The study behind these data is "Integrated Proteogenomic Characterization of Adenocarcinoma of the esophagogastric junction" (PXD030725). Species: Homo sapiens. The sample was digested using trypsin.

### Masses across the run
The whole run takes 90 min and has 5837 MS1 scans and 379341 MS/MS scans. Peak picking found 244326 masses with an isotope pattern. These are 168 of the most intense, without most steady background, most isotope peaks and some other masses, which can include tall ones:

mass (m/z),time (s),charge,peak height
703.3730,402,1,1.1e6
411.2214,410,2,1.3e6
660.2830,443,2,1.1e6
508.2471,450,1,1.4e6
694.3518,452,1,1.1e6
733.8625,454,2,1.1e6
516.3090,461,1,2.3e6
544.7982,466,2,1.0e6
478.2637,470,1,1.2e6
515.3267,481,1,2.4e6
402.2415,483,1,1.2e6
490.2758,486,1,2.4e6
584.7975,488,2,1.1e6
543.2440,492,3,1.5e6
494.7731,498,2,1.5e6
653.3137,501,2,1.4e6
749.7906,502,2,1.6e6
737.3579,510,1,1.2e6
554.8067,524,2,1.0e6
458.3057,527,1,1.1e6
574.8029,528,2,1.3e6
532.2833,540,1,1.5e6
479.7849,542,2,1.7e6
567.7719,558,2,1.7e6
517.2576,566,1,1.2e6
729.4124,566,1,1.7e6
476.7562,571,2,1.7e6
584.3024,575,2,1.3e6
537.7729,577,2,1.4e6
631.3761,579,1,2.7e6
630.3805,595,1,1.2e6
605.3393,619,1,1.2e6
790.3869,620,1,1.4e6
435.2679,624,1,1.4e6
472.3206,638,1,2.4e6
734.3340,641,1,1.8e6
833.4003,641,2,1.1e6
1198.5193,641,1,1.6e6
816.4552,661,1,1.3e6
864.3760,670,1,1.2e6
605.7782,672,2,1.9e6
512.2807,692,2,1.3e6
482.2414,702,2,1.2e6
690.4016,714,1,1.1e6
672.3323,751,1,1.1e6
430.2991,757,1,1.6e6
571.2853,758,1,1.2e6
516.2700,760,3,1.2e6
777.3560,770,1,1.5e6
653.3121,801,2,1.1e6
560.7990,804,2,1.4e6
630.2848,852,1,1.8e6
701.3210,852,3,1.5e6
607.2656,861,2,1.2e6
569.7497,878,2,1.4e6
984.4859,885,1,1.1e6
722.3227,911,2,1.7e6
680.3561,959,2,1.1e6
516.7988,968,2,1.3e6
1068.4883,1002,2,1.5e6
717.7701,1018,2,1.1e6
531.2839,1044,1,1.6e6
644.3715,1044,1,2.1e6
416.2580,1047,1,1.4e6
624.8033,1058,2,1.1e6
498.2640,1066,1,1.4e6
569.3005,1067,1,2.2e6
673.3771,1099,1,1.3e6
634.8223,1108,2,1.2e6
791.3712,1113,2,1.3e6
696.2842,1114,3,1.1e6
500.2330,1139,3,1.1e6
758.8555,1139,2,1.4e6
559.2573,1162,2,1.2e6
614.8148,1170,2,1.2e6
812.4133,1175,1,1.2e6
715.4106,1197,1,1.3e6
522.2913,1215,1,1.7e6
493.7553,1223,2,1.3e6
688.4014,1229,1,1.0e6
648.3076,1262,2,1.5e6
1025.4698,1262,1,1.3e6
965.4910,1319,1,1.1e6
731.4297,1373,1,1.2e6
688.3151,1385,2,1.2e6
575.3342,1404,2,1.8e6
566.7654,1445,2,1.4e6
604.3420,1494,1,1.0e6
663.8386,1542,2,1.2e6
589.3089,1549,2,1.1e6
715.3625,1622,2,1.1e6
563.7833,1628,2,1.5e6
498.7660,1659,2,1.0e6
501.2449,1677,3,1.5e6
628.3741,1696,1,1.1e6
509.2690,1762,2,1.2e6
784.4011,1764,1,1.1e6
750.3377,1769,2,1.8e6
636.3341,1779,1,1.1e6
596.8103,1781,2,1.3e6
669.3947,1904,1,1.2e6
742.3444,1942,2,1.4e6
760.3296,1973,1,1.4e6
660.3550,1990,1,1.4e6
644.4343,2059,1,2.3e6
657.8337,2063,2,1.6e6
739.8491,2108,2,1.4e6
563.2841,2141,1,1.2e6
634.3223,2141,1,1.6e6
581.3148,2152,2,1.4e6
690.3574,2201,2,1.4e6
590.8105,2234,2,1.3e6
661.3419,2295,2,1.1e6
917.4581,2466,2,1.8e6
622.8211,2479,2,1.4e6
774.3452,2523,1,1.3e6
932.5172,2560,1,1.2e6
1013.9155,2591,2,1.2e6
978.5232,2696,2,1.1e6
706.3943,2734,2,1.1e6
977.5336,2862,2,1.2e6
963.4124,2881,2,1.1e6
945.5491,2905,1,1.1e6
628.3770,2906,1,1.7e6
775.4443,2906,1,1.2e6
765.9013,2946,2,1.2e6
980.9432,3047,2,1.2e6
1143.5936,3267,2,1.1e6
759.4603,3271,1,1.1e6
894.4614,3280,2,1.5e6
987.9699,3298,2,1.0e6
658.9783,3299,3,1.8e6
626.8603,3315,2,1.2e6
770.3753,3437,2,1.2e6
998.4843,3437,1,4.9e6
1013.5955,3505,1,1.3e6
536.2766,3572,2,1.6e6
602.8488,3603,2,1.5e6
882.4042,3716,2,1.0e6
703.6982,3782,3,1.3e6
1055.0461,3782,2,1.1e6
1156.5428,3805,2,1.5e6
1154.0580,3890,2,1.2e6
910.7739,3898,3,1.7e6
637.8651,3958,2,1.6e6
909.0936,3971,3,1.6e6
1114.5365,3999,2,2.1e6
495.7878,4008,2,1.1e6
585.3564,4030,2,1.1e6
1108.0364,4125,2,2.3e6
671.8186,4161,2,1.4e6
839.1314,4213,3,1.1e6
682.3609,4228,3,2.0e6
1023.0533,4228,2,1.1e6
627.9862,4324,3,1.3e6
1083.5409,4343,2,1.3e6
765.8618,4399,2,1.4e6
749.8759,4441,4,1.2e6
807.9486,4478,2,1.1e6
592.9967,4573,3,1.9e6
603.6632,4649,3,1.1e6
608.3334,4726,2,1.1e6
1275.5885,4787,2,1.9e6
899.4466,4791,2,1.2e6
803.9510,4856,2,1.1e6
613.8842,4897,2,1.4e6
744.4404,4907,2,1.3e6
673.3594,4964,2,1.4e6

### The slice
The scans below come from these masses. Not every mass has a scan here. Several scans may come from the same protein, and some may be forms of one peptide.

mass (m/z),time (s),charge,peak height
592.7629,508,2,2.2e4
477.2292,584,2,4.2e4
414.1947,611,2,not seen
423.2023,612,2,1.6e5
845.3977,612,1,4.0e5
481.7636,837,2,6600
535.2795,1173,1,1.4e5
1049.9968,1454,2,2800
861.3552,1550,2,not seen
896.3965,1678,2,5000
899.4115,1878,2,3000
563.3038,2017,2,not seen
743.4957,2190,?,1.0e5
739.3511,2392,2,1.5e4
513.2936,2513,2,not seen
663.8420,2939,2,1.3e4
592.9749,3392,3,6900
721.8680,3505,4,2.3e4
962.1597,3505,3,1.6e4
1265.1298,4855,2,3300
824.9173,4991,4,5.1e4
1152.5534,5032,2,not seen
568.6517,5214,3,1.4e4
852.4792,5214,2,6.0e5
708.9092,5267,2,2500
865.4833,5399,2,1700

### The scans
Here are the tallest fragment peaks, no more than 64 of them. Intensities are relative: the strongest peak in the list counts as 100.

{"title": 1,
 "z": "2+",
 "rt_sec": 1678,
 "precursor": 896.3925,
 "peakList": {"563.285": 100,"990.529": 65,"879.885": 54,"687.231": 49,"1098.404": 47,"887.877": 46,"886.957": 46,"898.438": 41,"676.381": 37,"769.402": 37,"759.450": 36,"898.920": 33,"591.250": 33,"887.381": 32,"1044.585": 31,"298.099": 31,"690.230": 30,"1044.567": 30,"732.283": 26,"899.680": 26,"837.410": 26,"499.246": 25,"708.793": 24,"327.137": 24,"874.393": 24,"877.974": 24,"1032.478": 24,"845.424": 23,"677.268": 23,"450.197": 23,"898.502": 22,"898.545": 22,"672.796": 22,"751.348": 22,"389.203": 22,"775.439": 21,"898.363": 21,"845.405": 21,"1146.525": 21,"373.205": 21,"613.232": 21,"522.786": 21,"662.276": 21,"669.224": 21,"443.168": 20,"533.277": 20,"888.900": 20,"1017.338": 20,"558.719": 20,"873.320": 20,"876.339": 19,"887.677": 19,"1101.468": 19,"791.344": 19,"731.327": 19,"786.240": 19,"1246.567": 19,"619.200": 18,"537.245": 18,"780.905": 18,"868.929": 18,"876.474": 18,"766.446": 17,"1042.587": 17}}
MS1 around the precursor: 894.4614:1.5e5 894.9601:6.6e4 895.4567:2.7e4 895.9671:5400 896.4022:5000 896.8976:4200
Assignment: C(+57.02)HTC(+57.02)QN(+0.98)GGTVILMDGK
Certainty: confident
Labelled peaks: 298.099 -> b2 | 450.197 -> y4 | 558.719 -> b10^2 | 563.285 -> y5 | 669.224 -> b5-H2O | 676.381 -> y6 | 687.231 -> b5 | 775.439 -> y7 | 876.474 -> y8 | 887.381 -> p-H2O^2 | 887.877 -> p-NH3^2 | 990.529 -> y10 | 1017.338 -> b9 | 1098.404 -> b10-H2O

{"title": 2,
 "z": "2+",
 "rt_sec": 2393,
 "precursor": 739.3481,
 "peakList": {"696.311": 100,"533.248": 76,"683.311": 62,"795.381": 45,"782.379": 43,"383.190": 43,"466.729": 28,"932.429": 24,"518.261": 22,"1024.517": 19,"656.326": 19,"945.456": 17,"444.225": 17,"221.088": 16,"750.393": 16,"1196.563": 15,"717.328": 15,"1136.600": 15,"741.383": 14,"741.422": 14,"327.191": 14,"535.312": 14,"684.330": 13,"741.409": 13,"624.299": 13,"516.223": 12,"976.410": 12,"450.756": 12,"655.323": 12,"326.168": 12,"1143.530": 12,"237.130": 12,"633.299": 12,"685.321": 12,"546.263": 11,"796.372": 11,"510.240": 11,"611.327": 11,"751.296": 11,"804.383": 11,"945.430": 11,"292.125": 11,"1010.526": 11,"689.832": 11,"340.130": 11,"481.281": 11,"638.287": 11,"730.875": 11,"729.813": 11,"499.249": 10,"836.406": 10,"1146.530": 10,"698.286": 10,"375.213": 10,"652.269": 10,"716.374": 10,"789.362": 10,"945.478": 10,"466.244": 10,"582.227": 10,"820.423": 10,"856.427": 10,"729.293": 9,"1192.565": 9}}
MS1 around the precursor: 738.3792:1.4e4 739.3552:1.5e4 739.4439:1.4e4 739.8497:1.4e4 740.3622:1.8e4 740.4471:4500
Assignment: (-17.03)-QTLGYHVYPTC(+57.02)R
Certainty: confident
Labelled peaks: 326.168 -> b3 | 383.190 -> b4 | 466.729 -> y7^2 | 516.223 -> y4-NH3 | 518.261 -> a5 | 533.248 -> y4 | 546.263 -> b5 | 624.299 -> y10-H2O^2 | 633.299 -> y10^2 | 683.311 -> b6 | 696.311 -> y5 | 782.379 -> b7 | 795.381 -> y6 | 932.429 -> y7 | 945.456 -> b8 | 1143.530 -> b10

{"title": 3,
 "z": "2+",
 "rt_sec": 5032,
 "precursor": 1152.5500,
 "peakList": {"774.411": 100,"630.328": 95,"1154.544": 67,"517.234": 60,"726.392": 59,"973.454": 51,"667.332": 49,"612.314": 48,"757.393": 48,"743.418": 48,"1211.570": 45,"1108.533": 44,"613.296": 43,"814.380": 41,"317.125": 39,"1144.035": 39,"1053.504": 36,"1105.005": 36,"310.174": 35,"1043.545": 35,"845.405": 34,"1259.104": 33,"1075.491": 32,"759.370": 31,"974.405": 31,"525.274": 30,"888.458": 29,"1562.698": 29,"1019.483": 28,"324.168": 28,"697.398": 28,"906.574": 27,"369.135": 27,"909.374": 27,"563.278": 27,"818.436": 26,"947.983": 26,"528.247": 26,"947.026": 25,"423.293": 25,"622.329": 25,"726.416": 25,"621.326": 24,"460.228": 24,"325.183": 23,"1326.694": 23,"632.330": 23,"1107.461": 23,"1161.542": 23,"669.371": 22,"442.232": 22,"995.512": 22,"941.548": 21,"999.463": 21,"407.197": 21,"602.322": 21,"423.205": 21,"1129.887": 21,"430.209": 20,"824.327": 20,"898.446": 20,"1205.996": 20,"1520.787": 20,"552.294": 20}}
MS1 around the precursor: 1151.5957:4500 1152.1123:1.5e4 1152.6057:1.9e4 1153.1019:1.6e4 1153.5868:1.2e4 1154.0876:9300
Assignment: TVANMLIDDTSSEIFDELYK
Certainty: fairly confident
Labelled peaks: 310.174 -> y2 | 317.125 -> int. ANM | 430.209 -> int. ANML | 517.234 -> b5 | 552.294 -> y4 | 612.314 -> b6-H2O | 613.296 -> b6-NH3 | 630.328 -> b6 | 667.332 -> y5 | 726.392 -> b7-NH3 | 743.418 -> b7 | 814.380 -> y6 | 973.454 -> b9 | 1144.035 -> p-NH3^2 | 1161.542 -> b11

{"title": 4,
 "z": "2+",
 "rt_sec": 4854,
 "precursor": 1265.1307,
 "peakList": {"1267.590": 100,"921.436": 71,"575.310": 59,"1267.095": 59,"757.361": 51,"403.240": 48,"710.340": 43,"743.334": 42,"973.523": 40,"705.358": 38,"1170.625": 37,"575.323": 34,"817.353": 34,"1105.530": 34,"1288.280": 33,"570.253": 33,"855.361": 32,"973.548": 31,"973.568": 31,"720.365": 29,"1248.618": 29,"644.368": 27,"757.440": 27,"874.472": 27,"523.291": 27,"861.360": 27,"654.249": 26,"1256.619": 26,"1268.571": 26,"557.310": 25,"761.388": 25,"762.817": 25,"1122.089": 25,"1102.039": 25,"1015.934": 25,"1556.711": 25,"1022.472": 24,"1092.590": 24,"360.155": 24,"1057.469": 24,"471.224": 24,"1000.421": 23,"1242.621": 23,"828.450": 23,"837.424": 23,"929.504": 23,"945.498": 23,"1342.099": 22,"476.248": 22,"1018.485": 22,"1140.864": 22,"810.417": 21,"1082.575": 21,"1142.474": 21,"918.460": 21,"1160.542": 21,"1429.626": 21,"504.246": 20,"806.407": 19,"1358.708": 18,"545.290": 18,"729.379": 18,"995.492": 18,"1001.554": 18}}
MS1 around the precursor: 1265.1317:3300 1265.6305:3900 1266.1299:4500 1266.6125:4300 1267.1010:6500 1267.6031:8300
Assignment: SQLFVEGLVQGNVTSTESMDFLK
Certainty: fairly confident
Labelled peaks: 476.248 -> b4 | 557.310 -> b5-H2O | 575.323 -> b5 | 761.388 -> b7 | 874.472 -> b8 | 973.523 -> b9 | 1018.485 -> y19-H2O^2 | 1057.469 -> y9 | 1256.619 -> p-NH3^2 | 1556.711 -> y14

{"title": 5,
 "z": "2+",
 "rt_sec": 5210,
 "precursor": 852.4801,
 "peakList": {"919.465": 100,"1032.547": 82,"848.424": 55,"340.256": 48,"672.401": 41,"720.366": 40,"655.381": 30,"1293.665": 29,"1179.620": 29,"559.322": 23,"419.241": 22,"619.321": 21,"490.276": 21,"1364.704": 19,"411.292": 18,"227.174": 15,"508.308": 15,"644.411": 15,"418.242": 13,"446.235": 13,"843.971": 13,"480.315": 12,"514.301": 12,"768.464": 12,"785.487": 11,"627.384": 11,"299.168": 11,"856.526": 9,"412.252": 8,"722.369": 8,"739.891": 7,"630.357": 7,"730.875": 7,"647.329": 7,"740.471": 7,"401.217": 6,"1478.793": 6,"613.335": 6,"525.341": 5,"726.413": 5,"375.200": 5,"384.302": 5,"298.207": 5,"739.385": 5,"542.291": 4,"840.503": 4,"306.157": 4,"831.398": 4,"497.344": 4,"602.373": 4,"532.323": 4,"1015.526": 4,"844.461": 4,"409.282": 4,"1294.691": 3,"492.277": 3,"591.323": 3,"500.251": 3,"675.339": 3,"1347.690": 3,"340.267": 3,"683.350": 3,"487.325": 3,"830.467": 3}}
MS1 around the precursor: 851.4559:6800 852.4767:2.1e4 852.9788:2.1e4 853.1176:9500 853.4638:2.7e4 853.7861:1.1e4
Assignment: ILLANFLAQTEALMR
Certainty: confident
Labelled peaks: 227.174 -> b2 | 299.168 -> int. LAN | 306.157 -> y2 | 340.256 -> b3 | 375.200 -> int. NFL | 411.292 -> b4 | 412.252 -> int. LLAN | 419.241 -> y3 | 446.235 -> int. LANF | 490.276 -> y4 | 497.344 -> a5 | 508.308 -> b5-NH3 | 525.341 -> b5 | 619.321 -> y5 | 644.411 -> a6 | 647.329 -> y11^2 | 655.381 -> b6-NH3 | 672.401 -> b6 | 720.366 -> y6 | 730.875 -> y13-NH3^2 | 739.385 -> y13^2 | 739.891 -> y13^2 isotope | 768.464 -> b7-NH3 | 785.487 -> b7 | 831.398 -> y7-NH3 | 843.971 -> p-NH3^2 | 848.424 -> y7 | 856.526 -> b8 | 919.465 -> y8 | 1015.526 -> y9-NH3 | 1032.547 -> y9 | 1179.620 -> y10 | 1293.665 -> y11 | 1347.690 -> y12-NH3 | 1364.704 -> y12

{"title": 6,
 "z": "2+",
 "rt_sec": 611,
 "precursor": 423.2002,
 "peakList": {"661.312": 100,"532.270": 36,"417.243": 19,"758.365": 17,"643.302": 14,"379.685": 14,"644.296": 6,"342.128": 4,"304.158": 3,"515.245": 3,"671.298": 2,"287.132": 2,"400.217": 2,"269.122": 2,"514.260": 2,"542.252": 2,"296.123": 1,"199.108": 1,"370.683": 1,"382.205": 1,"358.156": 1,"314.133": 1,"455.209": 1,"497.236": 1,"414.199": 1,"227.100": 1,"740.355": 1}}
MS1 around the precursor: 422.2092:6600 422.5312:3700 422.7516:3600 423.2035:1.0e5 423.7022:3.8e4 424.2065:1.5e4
Assignment: SPEDLER
Certainty: confident
Labelled peaks: 199.108 -> int. PE-CO | 227.100 -> int. PE | 287.132 -> y2-NH3 | 296.123 -> b3-H2O | 304.158 -> y2 | 314.133 -> b3 | 342.128 -> int. PED | 358.156 -> int. EDL | 370.683 -> y6-H2O^2 | 379.685 -> y6^2 | 400.217 -> y3-NH3 | 414.199 -> p-H2O^2 | 417.243 -> y3 | 455.209 -> int. PEDL | 514.260 -> y4-H2O | 515.245 -> y4-NH3 | 532.270 -> y4 | 643.302 -> y5-H2O | 661.312 -> y5 | 740.355 -> y6-H2O | 758.365 -> y6

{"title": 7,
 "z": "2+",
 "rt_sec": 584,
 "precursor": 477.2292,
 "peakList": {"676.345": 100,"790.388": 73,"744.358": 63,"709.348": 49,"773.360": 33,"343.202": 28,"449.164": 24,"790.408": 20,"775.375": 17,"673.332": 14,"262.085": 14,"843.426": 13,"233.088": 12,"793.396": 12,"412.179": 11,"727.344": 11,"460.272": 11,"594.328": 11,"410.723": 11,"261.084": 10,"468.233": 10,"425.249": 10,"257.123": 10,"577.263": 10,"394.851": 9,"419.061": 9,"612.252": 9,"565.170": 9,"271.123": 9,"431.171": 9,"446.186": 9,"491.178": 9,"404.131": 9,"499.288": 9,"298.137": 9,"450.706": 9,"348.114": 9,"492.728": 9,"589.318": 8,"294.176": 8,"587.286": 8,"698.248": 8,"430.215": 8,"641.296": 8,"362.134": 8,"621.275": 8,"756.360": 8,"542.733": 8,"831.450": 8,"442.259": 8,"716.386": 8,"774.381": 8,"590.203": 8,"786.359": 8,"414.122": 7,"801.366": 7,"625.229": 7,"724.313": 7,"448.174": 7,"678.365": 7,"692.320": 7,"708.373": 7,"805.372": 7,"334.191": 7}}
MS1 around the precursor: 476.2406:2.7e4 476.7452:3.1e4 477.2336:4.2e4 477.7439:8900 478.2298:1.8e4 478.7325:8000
Assignment: YNSEVVDK
Certainty: confident
Labelled peaks: 261.084 -> b2-NH3 | 348.114 -> b3-NH3 | 442.259 -> y4-H2O | 460.272 -> y4 | 589.318 -> y5 | 676.345 -> y6 | 692.320 -> b6 | 773.360 -> y7-NH3 | 790.388 -> y7

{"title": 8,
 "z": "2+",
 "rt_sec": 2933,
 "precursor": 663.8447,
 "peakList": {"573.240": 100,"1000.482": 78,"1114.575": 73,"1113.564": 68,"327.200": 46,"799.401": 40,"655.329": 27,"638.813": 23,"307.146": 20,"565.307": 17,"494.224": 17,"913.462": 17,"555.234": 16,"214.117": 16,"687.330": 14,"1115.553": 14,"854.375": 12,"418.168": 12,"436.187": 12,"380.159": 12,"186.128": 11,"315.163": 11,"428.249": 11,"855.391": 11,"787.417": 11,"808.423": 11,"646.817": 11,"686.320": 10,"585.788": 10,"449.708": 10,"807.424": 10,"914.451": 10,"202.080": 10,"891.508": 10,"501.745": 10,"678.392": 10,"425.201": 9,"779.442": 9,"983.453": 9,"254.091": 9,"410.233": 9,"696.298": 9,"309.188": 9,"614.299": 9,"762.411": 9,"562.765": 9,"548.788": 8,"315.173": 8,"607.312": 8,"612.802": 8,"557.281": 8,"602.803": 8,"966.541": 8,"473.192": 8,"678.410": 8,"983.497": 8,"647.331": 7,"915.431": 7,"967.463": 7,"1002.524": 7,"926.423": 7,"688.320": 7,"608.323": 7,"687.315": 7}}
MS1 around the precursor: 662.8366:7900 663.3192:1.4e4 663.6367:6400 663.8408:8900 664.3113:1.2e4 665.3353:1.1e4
Assignment: NVLSNLLHEC(+57.02)K
Certainty: confident
Labelled peaks: 202.080 -> int. SN | 214.117 -> b2 | 307.146 -> y2 | 309.188 -> b3-H2O | 315.163 -> int. LSN | 327.200 -> b3 | 418.168 -> y3-H2O | 428.249 -> int. LSNL | 436.187 -> y3 | 555.234 -> y4-H2O | 557.281 -> y9^2 | 573.240 -> y4 | 655.329 -> p-NH3^2 | 686.320 -> y5 | 799.401 -> y6 | 891.508 -> b8 | 913.462 -> y7 | 983.453 -> y8-NH3 | 1000.482 -> y8 | 1002.524 -> b9-H2O | 1113.564 -> y9 | 1114.575 -> y9 isotope

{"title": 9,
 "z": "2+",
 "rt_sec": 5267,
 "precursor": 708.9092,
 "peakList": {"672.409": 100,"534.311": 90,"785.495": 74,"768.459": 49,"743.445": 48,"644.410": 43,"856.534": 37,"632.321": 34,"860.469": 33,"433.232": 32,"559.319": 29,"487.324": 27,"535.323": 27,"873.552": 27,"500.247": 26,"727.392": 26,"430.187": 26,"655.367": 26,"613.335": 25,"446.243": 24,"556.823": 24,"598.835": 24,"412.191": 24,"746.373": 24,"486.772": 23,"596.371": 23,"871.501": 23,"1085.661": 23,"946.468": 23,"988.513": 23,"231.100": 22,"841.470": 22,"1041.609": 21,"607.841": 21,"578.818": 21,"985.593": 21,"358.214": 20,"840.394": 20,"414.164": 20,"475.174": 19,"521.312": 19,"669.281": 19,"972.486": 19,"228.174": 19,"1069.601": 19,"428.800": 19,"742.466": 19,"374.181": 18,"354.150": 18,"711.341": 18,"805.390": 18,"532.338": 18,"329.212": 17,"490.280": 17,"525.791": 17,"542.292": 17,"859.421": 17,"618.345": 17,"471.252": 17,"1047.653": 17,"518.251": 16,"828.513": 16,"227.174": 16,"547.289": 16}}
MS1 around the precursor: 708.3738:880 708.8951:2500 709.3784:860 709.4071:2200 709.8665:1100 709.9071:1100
Relative to scan 5, the neutral mass is about 287.14 Da lighter. Shared peaks include that scan's b2, b6, b7 and b8. Shifted by that mass: scan 5's y6 to 433.232 (y4 here), y8 to 632.321 (y6 here).
Assignment: ILLANFLAQTEAL
Certainty: leaning
Labelled peaks: 227.174 -> b2 | 433.232 -> y4 | 446.243 -> int. LANF | 632.321 -> y6 | 644.410 -> a6 | 672.409 -> b6 | 727.392 -> y7-H2O | 768.459 -> b7-NH3 | 785.495 -> b7 | 856.534 -> b8 | 988.513 -> y9-H2O

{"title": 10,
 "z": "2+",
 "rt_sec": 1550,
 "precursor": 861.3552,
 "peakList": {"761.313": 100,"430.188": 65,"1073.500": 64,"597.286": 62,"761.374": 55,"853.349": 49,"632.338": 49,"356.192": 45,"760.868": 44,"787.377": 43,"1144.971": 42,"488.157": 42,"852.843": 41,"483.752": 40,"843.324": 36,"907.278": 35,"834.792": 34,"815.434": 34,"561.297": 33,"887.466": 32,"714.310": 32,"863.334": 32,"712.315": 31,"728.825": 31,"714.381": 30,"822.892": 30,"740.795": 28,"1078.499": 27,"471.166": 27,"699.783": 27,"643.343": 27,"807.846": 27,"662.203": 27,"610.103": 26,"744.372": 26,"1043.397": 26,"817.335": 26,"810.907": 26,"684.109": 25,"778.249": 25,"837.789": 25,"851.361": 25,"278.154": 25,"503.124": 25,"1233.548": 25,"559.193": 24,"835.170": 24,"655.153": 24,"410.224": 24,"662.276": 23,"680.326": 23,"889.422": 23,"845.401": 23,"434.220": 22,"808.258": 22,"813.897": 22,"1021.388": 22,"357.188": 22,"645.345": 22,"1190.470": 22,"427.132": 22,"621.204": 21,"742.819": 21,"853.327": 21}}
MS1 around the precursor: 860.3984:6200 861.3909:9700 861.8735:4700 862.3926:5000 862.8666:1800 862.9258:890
Assignment: AEQC(+57.02)C(+57.02)EETASSISLH
Certainty: confident
Labelled peaks: 356.192 -> y3 | 471.166 -> b4-H2O | 643.343 -> y6 | 714.381 -> y7 | 761.313 -> y13^2 | 778.249 -> b6 | 815.434 -> y8 | 817.335 -> y14-NH3^2 | 852.843 -> p-NH3^2 | 853.349 -> p-NH3^2 isotope | 907.278 -> b7 | 1073.500 -> y10 | 1233.548 -> y11

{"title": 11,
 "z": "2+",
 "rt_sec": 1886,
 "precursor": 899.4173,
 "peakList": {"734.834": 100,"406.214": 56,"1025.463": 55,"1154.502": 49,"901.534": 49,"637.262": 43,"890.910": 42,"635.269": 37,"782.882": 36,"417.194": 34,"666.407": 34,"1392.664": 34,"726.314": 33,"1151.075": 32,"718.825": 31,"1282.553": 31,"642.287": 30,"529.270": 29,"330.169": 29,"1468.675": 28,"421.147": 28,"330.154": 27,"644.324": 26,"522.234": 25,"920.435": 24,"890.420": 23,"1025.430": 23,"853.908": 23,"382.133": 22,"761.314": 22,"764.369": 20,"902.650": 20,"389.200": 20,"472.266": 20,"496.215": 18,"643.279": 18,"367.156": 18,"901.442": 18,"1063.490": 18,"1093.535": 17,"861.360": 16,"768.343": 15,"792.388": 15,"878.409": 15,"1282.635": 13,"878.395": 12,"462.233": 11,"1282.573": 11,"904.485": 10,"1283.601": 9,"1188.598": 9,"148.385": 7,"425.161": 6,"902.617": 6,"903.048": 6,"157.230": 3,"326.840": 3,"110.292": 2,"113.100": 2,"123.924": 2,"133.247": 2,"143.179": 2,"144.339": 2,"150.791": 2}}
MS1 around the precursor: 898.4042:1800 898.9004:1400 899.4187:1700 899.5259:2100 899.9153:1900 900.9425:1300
Assignment: SEISVGAEFNKDDC(+57.02)VK
Certainty: confident
Labelled peaks: 330.169 -> b3 | 389.200 -> a4 | 406.214 -> y3 | 417.194 -> b4 | 644.324 -> b7 | 726.314 -> y13-NH3^2 | 734.834 -> y13^2 | 764.369 -> y6 | 782.882 -> y14-NH3^2 | 861.360 -> y7-NH3 | 878.409 -> y7 | 890.420 -> p-H2O^2 | 890.910 -> p-NH3^2 | 920.435 -> b9 | 1025.463 -> y8 | 1154.502 -> y9 | 1282.573 -> y11 | 1468.675 -> y13

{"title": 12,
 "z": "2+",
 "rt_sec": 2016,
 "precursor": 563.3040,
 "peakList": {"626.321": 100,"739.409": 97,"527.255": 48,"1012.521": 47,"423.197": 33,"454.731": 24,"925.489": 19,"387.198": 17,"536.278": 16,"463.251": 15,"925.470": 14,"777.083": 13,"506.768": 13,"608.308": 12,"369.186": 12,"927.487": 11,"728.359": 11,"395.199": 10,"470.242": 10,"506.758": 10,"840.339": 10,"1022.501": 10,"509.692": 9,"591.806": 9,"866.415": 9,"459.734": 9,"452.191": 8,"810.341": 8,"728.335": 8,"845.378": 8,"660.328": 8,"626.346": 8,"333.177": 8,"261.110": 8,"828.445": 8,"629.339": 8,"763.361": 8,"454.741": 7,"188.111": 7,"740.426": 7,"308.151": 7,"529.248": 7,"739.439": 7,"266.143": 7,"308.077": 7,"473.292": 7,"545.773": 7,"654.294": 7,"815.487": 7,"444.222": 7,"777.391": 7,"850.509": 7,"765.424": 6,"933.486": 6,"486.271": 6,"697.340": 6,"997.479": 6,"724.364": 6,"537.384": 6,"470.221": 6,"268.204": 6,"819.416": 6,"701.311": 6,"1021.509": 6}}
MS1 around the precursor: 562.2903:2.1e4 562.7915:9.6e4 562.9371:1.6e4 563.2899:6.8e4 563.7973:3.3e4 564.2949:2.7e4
Assignment: ISWLVGHEGK
Certainty: confident
Labelled peaks: 333.177 -> y3 | 369.186 -> b3-H2O | 387.198 -> b3 | 423.197 -> int. VGHE | 454.731 -> y8-NH3^2 | 463.251 -> y8^2 | 470.242 -> y4 | 486.271 -> int. SWLV | 506.768 -> y9^2 | 527.255 -> y5 | 608.308 -> y6-H2O | 626.321 -> y6 | 739.409 -> y7 | 925.489 -> y8 | 1012.521 -> y9

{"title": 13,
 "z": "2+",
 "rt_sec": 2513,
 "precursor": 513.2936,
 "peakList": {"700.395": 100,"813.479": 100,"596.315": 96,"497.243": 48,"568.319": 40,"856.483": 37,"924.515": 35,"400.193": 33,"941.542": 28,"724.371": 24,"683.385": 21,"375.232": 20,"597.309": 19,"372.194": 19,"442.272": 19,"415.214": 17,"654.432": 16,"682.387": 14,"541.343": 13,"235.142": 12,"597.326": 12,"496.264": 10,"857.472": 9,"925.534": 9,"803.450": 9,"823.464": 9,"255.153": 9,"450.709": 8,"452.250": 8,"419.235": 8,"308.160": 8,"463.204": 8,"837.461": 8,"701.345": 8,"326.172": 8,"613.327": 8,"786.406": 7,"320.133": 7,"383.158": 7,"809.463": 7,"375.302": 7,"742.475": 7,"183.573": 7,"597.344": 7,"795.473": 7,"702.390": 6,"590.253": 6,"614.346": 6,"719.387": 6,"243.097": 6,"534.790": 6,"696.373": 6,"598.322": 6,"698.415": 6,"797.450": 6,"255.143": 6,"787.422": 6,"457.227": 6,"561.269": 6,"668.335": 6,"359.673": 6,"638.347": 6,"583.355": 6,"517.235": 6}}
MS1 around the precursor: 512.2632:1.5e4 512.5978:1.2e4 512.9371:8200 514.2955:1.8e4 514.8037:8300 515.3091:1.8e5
Assignment: unassigned

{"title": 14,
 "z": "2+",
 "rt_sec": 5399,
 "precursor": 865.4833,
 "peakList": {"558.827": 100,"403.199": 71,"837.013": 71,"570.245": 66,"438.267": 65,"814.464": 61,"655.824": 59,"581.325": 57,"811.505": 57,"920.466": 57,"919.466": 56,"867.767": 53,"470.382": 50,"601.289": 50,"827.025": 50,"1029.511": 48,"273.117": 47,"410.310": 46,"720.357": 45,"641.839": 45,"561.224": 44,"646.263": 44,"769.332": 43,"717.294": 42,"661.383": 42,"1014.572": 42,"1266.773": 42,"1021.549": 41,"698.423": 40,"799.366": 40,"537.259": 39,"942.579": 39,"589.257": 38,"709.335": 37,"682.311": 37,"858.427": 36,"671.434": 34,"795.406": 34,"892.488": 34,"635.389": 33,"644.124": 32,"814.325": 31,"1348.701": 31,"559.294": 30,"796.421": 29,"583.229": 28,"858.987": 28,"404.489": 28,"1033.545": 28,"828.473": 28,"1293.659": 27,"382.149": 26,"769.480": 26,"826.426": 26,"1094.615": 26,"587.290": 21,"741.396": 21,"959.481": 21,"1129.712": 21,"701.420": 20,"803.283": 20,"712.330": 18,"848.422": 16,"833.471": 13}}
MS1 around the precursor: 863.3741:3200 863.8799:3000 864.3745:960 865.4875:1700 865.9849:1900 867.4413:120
Assignment: (+26.02)-ILLANFLAQTEALMR
Certainty: doubtful
Labelled peaks: 698.423 -> b6 | 720.357 -> y6 | 811.505 -> b7 | 848.422 -> y7 | 919.466 -> y8 | 920.466 -> y8 isotope | 1094.615 -> b10-NH3 | 1293.659 -> y11

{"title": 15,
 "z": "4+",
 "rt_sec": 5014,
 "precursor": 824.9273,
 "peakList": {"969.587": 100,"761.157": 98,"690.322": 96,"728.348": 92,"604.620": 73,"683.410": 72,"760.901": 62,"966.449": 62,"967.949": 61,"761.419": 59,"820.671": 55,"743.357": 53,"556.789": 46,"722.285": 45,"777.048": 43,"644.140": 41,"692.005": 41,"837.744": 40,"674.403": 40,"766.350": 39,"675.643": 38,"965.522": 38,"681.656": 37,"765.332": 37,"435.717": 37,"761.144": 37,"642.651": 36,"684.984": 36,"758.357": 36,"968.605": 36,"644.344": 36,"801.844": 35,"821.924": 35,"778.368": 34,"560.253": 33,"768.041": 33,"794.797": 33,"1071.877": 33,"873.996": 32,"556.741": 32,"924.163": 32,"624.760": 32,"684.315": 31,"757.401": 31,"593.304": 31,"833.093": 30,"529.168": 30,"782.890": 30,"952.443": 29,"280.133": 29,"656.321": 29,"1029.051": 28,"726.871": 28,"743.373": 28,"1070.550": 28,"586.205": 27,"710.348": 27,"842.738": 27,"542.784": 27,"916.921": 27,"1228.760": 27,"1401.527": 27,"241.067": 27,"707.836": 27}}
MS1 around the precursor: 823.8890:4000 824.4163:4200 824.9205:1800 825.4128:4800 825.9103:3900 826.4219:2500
Assignment: C(+57.02)PHQLEPHQIQGMDFIHIFPVVQWLVK
Certainty: tentative
Labelled peaks: 683.410 -> y11^2 | 690.322 -> b17^3 | 765.332 -> b6 | 777.048 -> b19^3 | 820.671 -> p-NH3^4 | 966.449 -> b16^2 | 968.605 -> y8 | 1029.051 -> y17^2 | 1228.760 -> y10

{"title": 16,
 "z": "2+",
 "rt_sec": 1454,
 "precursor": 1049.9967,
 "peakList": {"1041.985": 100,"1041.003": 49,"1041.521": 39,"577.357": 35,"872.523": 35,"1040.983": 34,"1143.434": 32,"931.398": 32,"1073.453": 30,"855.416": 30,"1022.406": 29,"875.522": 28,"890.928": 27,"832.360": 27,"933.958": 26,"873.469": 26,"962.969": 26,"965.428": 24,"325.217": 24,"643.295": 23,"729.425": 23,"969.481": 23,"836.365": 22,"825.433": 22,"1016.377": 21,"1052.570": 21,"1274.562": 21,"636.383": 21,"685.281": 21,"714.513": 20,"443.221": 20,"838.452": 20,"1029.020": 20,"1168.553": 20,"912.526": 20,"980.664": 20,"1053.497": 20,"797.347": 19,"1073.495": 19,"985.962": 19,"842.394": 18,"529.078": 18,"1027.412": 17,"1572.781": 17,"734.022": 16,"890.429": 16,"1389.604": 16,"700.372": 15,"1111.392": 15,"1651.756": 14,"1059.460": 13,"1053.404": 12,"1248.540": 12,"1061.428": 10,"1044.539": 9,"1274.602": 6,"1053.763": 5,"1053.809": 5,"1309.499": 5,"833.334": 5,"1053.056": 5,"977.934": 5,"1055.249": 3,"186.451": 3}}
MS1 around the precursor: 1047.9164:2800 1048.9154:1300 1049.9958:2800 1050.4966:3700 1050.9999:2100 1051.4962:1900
Assignment: KIEPELDGSAQVTSHDASTN
Certainty: tentative
Labelled peaks: 825.433 -> b7 | 832.360 -> y8 | 931.398 -> y9 | 969.481 -> b9 | 985.962 -> y19^2 | 1040.983 -> p-H2O^2 | 1059.460 -> y10 | 1274.562 -> y13 | 1389.604 -> y14

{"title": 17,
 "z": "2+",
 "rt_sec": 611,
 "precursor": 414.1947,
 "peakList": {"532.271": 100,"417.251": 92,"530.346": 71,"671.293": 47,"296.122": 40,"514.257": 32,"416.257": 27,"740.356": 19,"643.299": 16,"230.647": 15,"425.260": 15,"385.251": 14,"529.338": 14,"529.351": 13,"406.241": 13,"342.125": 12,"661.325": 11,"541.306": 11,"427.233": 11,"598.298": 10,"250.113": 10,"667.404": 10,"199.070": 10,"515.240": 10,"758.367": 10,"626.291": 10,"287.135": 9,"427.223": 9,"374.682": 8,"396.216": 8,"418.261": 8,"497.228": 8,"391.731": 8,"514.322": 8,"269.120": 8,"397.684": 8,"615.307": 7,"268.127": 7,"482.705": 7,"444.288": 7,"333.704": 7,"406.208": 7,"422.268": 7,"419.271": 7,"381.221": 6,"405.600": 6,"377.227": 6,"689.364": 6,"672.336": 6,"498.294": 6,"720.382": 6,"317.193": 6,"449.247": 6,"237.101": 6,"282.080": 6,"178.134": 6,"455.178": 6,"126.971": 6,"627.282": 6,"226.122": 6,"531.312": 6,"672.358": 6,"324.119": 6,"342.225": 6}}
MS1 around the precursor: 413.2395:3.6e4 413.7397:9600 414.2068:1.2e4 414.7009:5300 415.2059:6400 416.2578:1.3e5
Assignment: none found

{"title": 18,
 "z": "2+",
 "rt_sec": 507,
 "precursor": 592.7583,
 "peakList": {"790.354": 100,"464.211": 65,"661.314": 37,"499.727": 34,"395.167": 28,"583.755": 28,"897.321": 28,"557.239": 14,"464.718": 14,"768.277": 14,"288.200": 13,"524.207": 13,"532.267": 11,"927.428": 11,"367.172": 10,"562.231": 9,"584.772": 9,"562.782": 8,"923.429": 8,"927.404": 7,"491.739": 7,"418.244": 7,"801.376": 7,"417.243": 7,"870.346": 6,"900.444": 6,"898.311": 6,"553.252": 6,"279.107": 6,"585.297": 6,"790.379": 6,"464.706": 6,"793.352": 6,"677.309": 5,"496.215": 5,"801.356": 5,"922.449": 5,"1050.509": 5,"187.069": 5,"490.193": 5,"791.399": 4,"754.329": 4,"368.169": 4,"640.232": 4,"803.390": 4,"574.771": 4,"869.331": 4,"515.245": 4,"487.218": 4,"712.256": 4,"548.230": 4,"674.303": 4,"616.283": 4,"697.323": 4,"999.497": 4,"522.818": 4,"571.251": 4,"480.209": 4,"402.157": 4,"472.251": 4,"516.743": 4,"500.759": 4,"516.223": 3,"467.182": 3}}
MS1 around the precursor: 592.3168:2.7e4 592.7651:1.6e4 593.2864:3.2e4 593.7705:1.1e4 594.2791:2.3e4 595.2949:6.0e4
Assignment: ADAHEEDELR
Certainty: confident
Labelled peaks: 187.069 -> b2 | 288.200 -> y2 | 367.172 -> a4 | 395.167 -> b4 | 417.243 -> y3 | 464.211 -> y7^2 | 496.215 -> a5 | 499.727 -> y8^2 | 515.245 -> y4-NH3 | 524.207 -> b5 | 532.267 -> y4 | 548.230 -> y9-H2O^2 | 557.239 -> y9^2 | 583.755 -> p-H2O^2 | 661.314 -> y5 | 768.277 -> b7 | 790.354 -> y6 | 897.321 -> b8 | 927.428 -> y7

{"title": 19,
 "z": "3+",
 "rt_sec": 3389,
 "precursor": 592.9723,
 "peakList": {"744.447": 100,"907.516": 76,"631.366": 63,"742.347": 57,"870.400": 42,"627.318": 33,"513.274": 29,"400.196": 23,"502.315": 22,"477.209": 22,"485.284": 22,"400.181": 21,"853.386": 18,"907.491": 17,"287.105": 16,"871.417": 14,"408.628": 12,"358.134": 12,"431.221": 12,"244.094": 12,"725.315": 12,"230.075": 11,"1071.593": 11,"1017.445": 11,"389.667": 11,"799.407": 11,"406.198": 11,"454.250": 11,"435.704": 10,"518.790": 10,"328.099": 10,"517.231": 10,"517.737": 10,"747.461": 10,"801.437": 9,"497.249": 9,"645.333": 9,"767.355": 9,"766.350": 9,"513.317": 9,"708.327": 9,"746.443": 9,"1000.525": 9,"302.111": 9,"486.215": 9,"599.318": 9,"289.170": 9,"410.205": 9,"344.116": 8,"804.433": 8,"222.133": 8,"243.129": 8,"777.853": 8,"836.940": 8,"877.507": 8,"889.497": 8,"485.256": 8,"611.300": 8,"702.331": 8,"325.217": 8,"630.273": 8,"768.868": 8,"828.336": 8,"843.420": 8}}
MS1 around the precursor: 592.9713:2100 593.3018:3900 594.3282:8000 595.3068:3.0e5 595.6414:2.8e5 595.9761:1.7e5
Assignment: RDQLNDQYLELLEK
Certainty: confident
Labelled peaks: 230.075 -> int. ND | 358.134 -> int. NDQ | 400.196 -> b3 | 406.198 -> int. YLE | 435.704 -> b7^2 | 485.256 -> int. ELLE | 485.284 -> a4 | 502.315 -> y4 | 513.274 -> b4 | 517.231 -> b8^2 | 517.737 -> b8^2 isotope | 627.318 -> b5 | 631.366 -> y5 | 725.315 -> b6-NH3 | 742.347 -> b6 | 744.447 -> y6 | 853.386 -> b7-NH3 | 870.400 -> b7 | 889.497 -> y7-H2O | 907.516 -> y7

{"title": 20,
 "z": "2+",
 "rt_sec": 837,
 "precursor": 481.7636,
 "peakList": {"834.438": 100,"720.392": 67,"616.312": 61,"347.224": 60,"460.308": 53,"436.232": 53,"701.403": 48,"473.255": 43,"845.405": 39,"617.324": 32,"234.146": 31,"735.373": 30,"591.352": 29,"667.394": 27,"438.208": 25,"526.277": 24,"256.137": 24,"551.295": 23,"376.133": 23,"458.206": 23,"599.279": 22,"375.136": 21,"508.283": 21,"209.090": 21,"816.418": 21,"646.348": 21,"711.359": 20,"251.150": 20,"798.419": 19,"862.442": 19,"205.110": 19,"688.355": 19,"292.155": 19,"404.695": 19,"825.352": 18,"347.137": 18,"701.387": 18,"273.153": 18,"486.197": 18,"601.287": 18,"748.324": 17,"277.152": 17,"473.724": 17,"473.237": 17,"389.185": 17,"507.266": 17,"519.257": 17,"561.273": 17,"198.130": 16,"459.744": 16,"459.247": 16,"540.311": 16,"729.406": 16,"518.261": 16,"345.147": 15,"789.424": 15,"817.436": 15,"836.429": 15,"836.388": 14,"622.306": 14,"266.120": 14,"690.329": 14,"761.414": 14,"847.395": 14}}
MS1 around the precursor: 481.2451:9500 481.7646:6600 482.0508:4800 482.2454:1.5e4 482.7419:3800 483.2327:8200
Assignment: KNEMLLSK
Certainty: fairly confident
Labelled peaks: 234.146 -> y2 | 347.224 -> y3 | 460.308 -> y4 | 473.255 -> p-NH3^2 | 486.197 -> b4-NH3 | 591.352 -> y5 | 599.279 -> b5-NH3 | 616.312 -> b5 | 701.403 -> a6 | 720.392 -> y6 | 729.406 -> b6 | 798.419 -> b7-H2O | 816.418 -> b7 | 834.438 -> y7

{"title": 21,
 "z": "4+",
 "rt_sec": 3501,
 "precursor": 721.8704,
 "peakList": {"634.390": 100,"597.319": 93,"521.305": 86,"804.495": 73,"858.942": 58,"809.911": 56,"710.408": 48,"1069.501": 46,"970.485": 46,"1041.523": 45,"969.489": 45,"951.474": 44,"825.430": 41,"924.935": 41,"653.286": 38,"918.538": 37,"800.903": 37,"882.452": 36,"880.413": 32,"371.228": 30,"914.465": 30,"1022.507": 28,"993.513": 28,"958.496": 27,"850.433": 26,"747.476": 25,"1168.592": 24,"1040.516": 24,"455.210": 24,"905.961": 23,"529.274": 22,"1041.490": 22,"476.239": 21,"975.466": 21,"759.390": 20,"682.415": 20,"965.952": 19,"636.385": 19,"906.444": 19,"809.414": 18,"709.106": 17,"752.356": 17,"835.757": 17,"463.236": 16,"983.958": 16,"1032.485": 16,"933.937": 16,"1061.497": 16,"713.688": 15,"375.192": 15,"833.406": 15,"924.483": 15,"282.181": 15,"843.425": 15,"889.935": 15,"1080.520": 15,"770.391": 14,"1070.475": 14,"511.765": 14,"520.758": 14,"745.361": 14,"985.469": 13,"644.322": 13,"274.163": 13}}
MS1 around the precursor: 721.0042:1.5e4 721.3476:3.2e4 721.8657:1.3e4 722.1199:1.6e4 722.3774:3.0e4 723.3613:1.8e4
Assignment: KIEPELDGSAQVTSHDASTNGLINFIK
Certainty: confident
Labelled peaks: 371.228 -> b3 | 455.210 -> int. PELD | 476.239 -> b9-H2O^2 | 511.765 -> b10-H2O^2 | 520.758 -> b10^2 | 521.305 -> y4 | 597.319 -> b5 | 634.390 -> y5 | 682.415 -> a6 | 710.408 -> b6 | 747.476 -> y6 | 800.903 -> y15-NH3^2 | 804.495 -> y7 | 809.414 -> y15^2 | 825.430 -> b7 | 850.433 -> y16-NH3^2 | 858.942 -> y16^2 | 882.452 -> b8 | 889.935 -> b17^2 | 914.465 -> y17-NH3^2 | 918.538 -> y8 | 924.935 -> b18-NH3^2 | 951.474 -> b9-H2O | 958.496 -> y18^2 | 969.489 -> b9 | 970.485 -> b9 isotope | 975.466 -> b19-NH3^2 | 983.958 -> b19^2 | 993.513 -> y19-NH3^2 | 1022.507 -> b10-H2O | 1032.485 -> b20-NH3^2 | 1040.516 -> b10 | 1069.501 -> b21^2 | 1168.592 -> b11

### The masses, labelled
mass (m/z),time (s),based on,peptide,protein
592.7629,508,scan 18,ADAHEEDELR,CCDC93
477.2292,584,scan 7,YNSEVVDK,NRDC
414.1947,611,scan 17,unlabelled,-
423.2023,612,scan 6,SPEDLER,GPI (or a close relative)
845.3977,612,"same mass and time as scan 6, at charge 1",SPEDLER,GPI (or a close relative)
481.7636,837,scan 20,KNEMLLSK,CCDC93
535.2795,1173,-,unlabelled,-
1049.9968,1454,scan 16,KIEPELDGSAQVTSHDASTN (uncertain),"GPI, if the peptide is right"
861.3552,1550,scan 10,AEQC(+57.02)C(+57.02)EETASSISLH,C9
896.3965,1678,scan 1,C(+57.02)HTC(+57.02)QN(+0.98)GGTVILMDGK,C9
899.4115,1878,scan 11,SEISVGAEFNKDDC(+57.02)VK,C9
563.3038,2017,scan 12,ISWLVGHEGK,NRDC
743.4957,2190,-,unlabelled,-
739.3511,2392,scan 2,(-17.03)-QTLGYHVYPTC(+57.02)R,NRDC
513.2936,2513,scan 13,unlabelled,-
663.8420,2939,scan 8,NVLSNLLHEC(+57.02)K,TNFAIP8L3
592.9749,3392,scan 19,RDQLNDQYLELLEK,CCDC93
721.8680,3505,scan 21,KIEPELDGSAQVTSHDASTNGLINFIK,GPI
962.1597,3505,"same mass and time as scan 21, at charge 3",KIEPELDGSAQVTSHDASTNGLINFIK,GPI
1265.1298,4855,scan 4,SQLFVEGLVQGNVTSTESMDFLK,NRDC
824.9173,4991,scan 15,C(+57.02)PHQLEPHQIQGMDFIHIFPVVQWLVK (uncertain),"CCDC93, if the peptide is right"
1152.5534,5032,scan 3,TVANMLIDDTSSEIFDELYK,TNFAIP8L3
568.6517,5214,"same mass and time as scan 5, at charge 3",ILLANFLAQTEALMR,GPI
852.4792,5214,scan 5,ILLANFLAQTEALMR,GPI
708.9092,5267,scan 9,ILLANFLAQTEAL (uncertain),"GPI, if the peptide is right"
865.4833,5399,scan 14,(+26.02)-ILLANFLAQTEALMR (only a guess),"GPI, if the peptide is right"

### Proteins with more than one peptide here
- Scans 1, 10 and 11: 3 peptides of Complement component C9 (C9, P02748). These scans cover residues 251-265, 392-407 and 510-525 of its 559 residues.
- Scans 2, 4, 7 and 12: 4 peptides of Nardilysin (NRDC, O43847). These scans cover residues 461-470, 853-875, 956-967 and 986-993 of its 1151 residues.
- Scans 3 and 8: 2 peptides of Tumor necrosis factor alpha-induced protein 8-like protein 3 (TNFAIP8L3, Q5GJ75). These scans cover residues 131-150 and 220-230 of its 292 residues.
- Scans 5, 6 and 21: 3 peptides of Glucose-6-phosphate isomerase (GPI, P06744). These scans cover residues 424-438, 455-461 and 524-550 of its 558 residues. 1 of the peptides could also come from a close relative. Scans 9, 14 and 16 may belong here too.
- Scans 18, 19 and 20: 3 peptides of Coiled-coil domain-containing protein 93 (CCDC93, Q567U6). These scans cover residues 237-246, 588-601 and 618-625 of its 631 residues. Scan 15 may belong here too.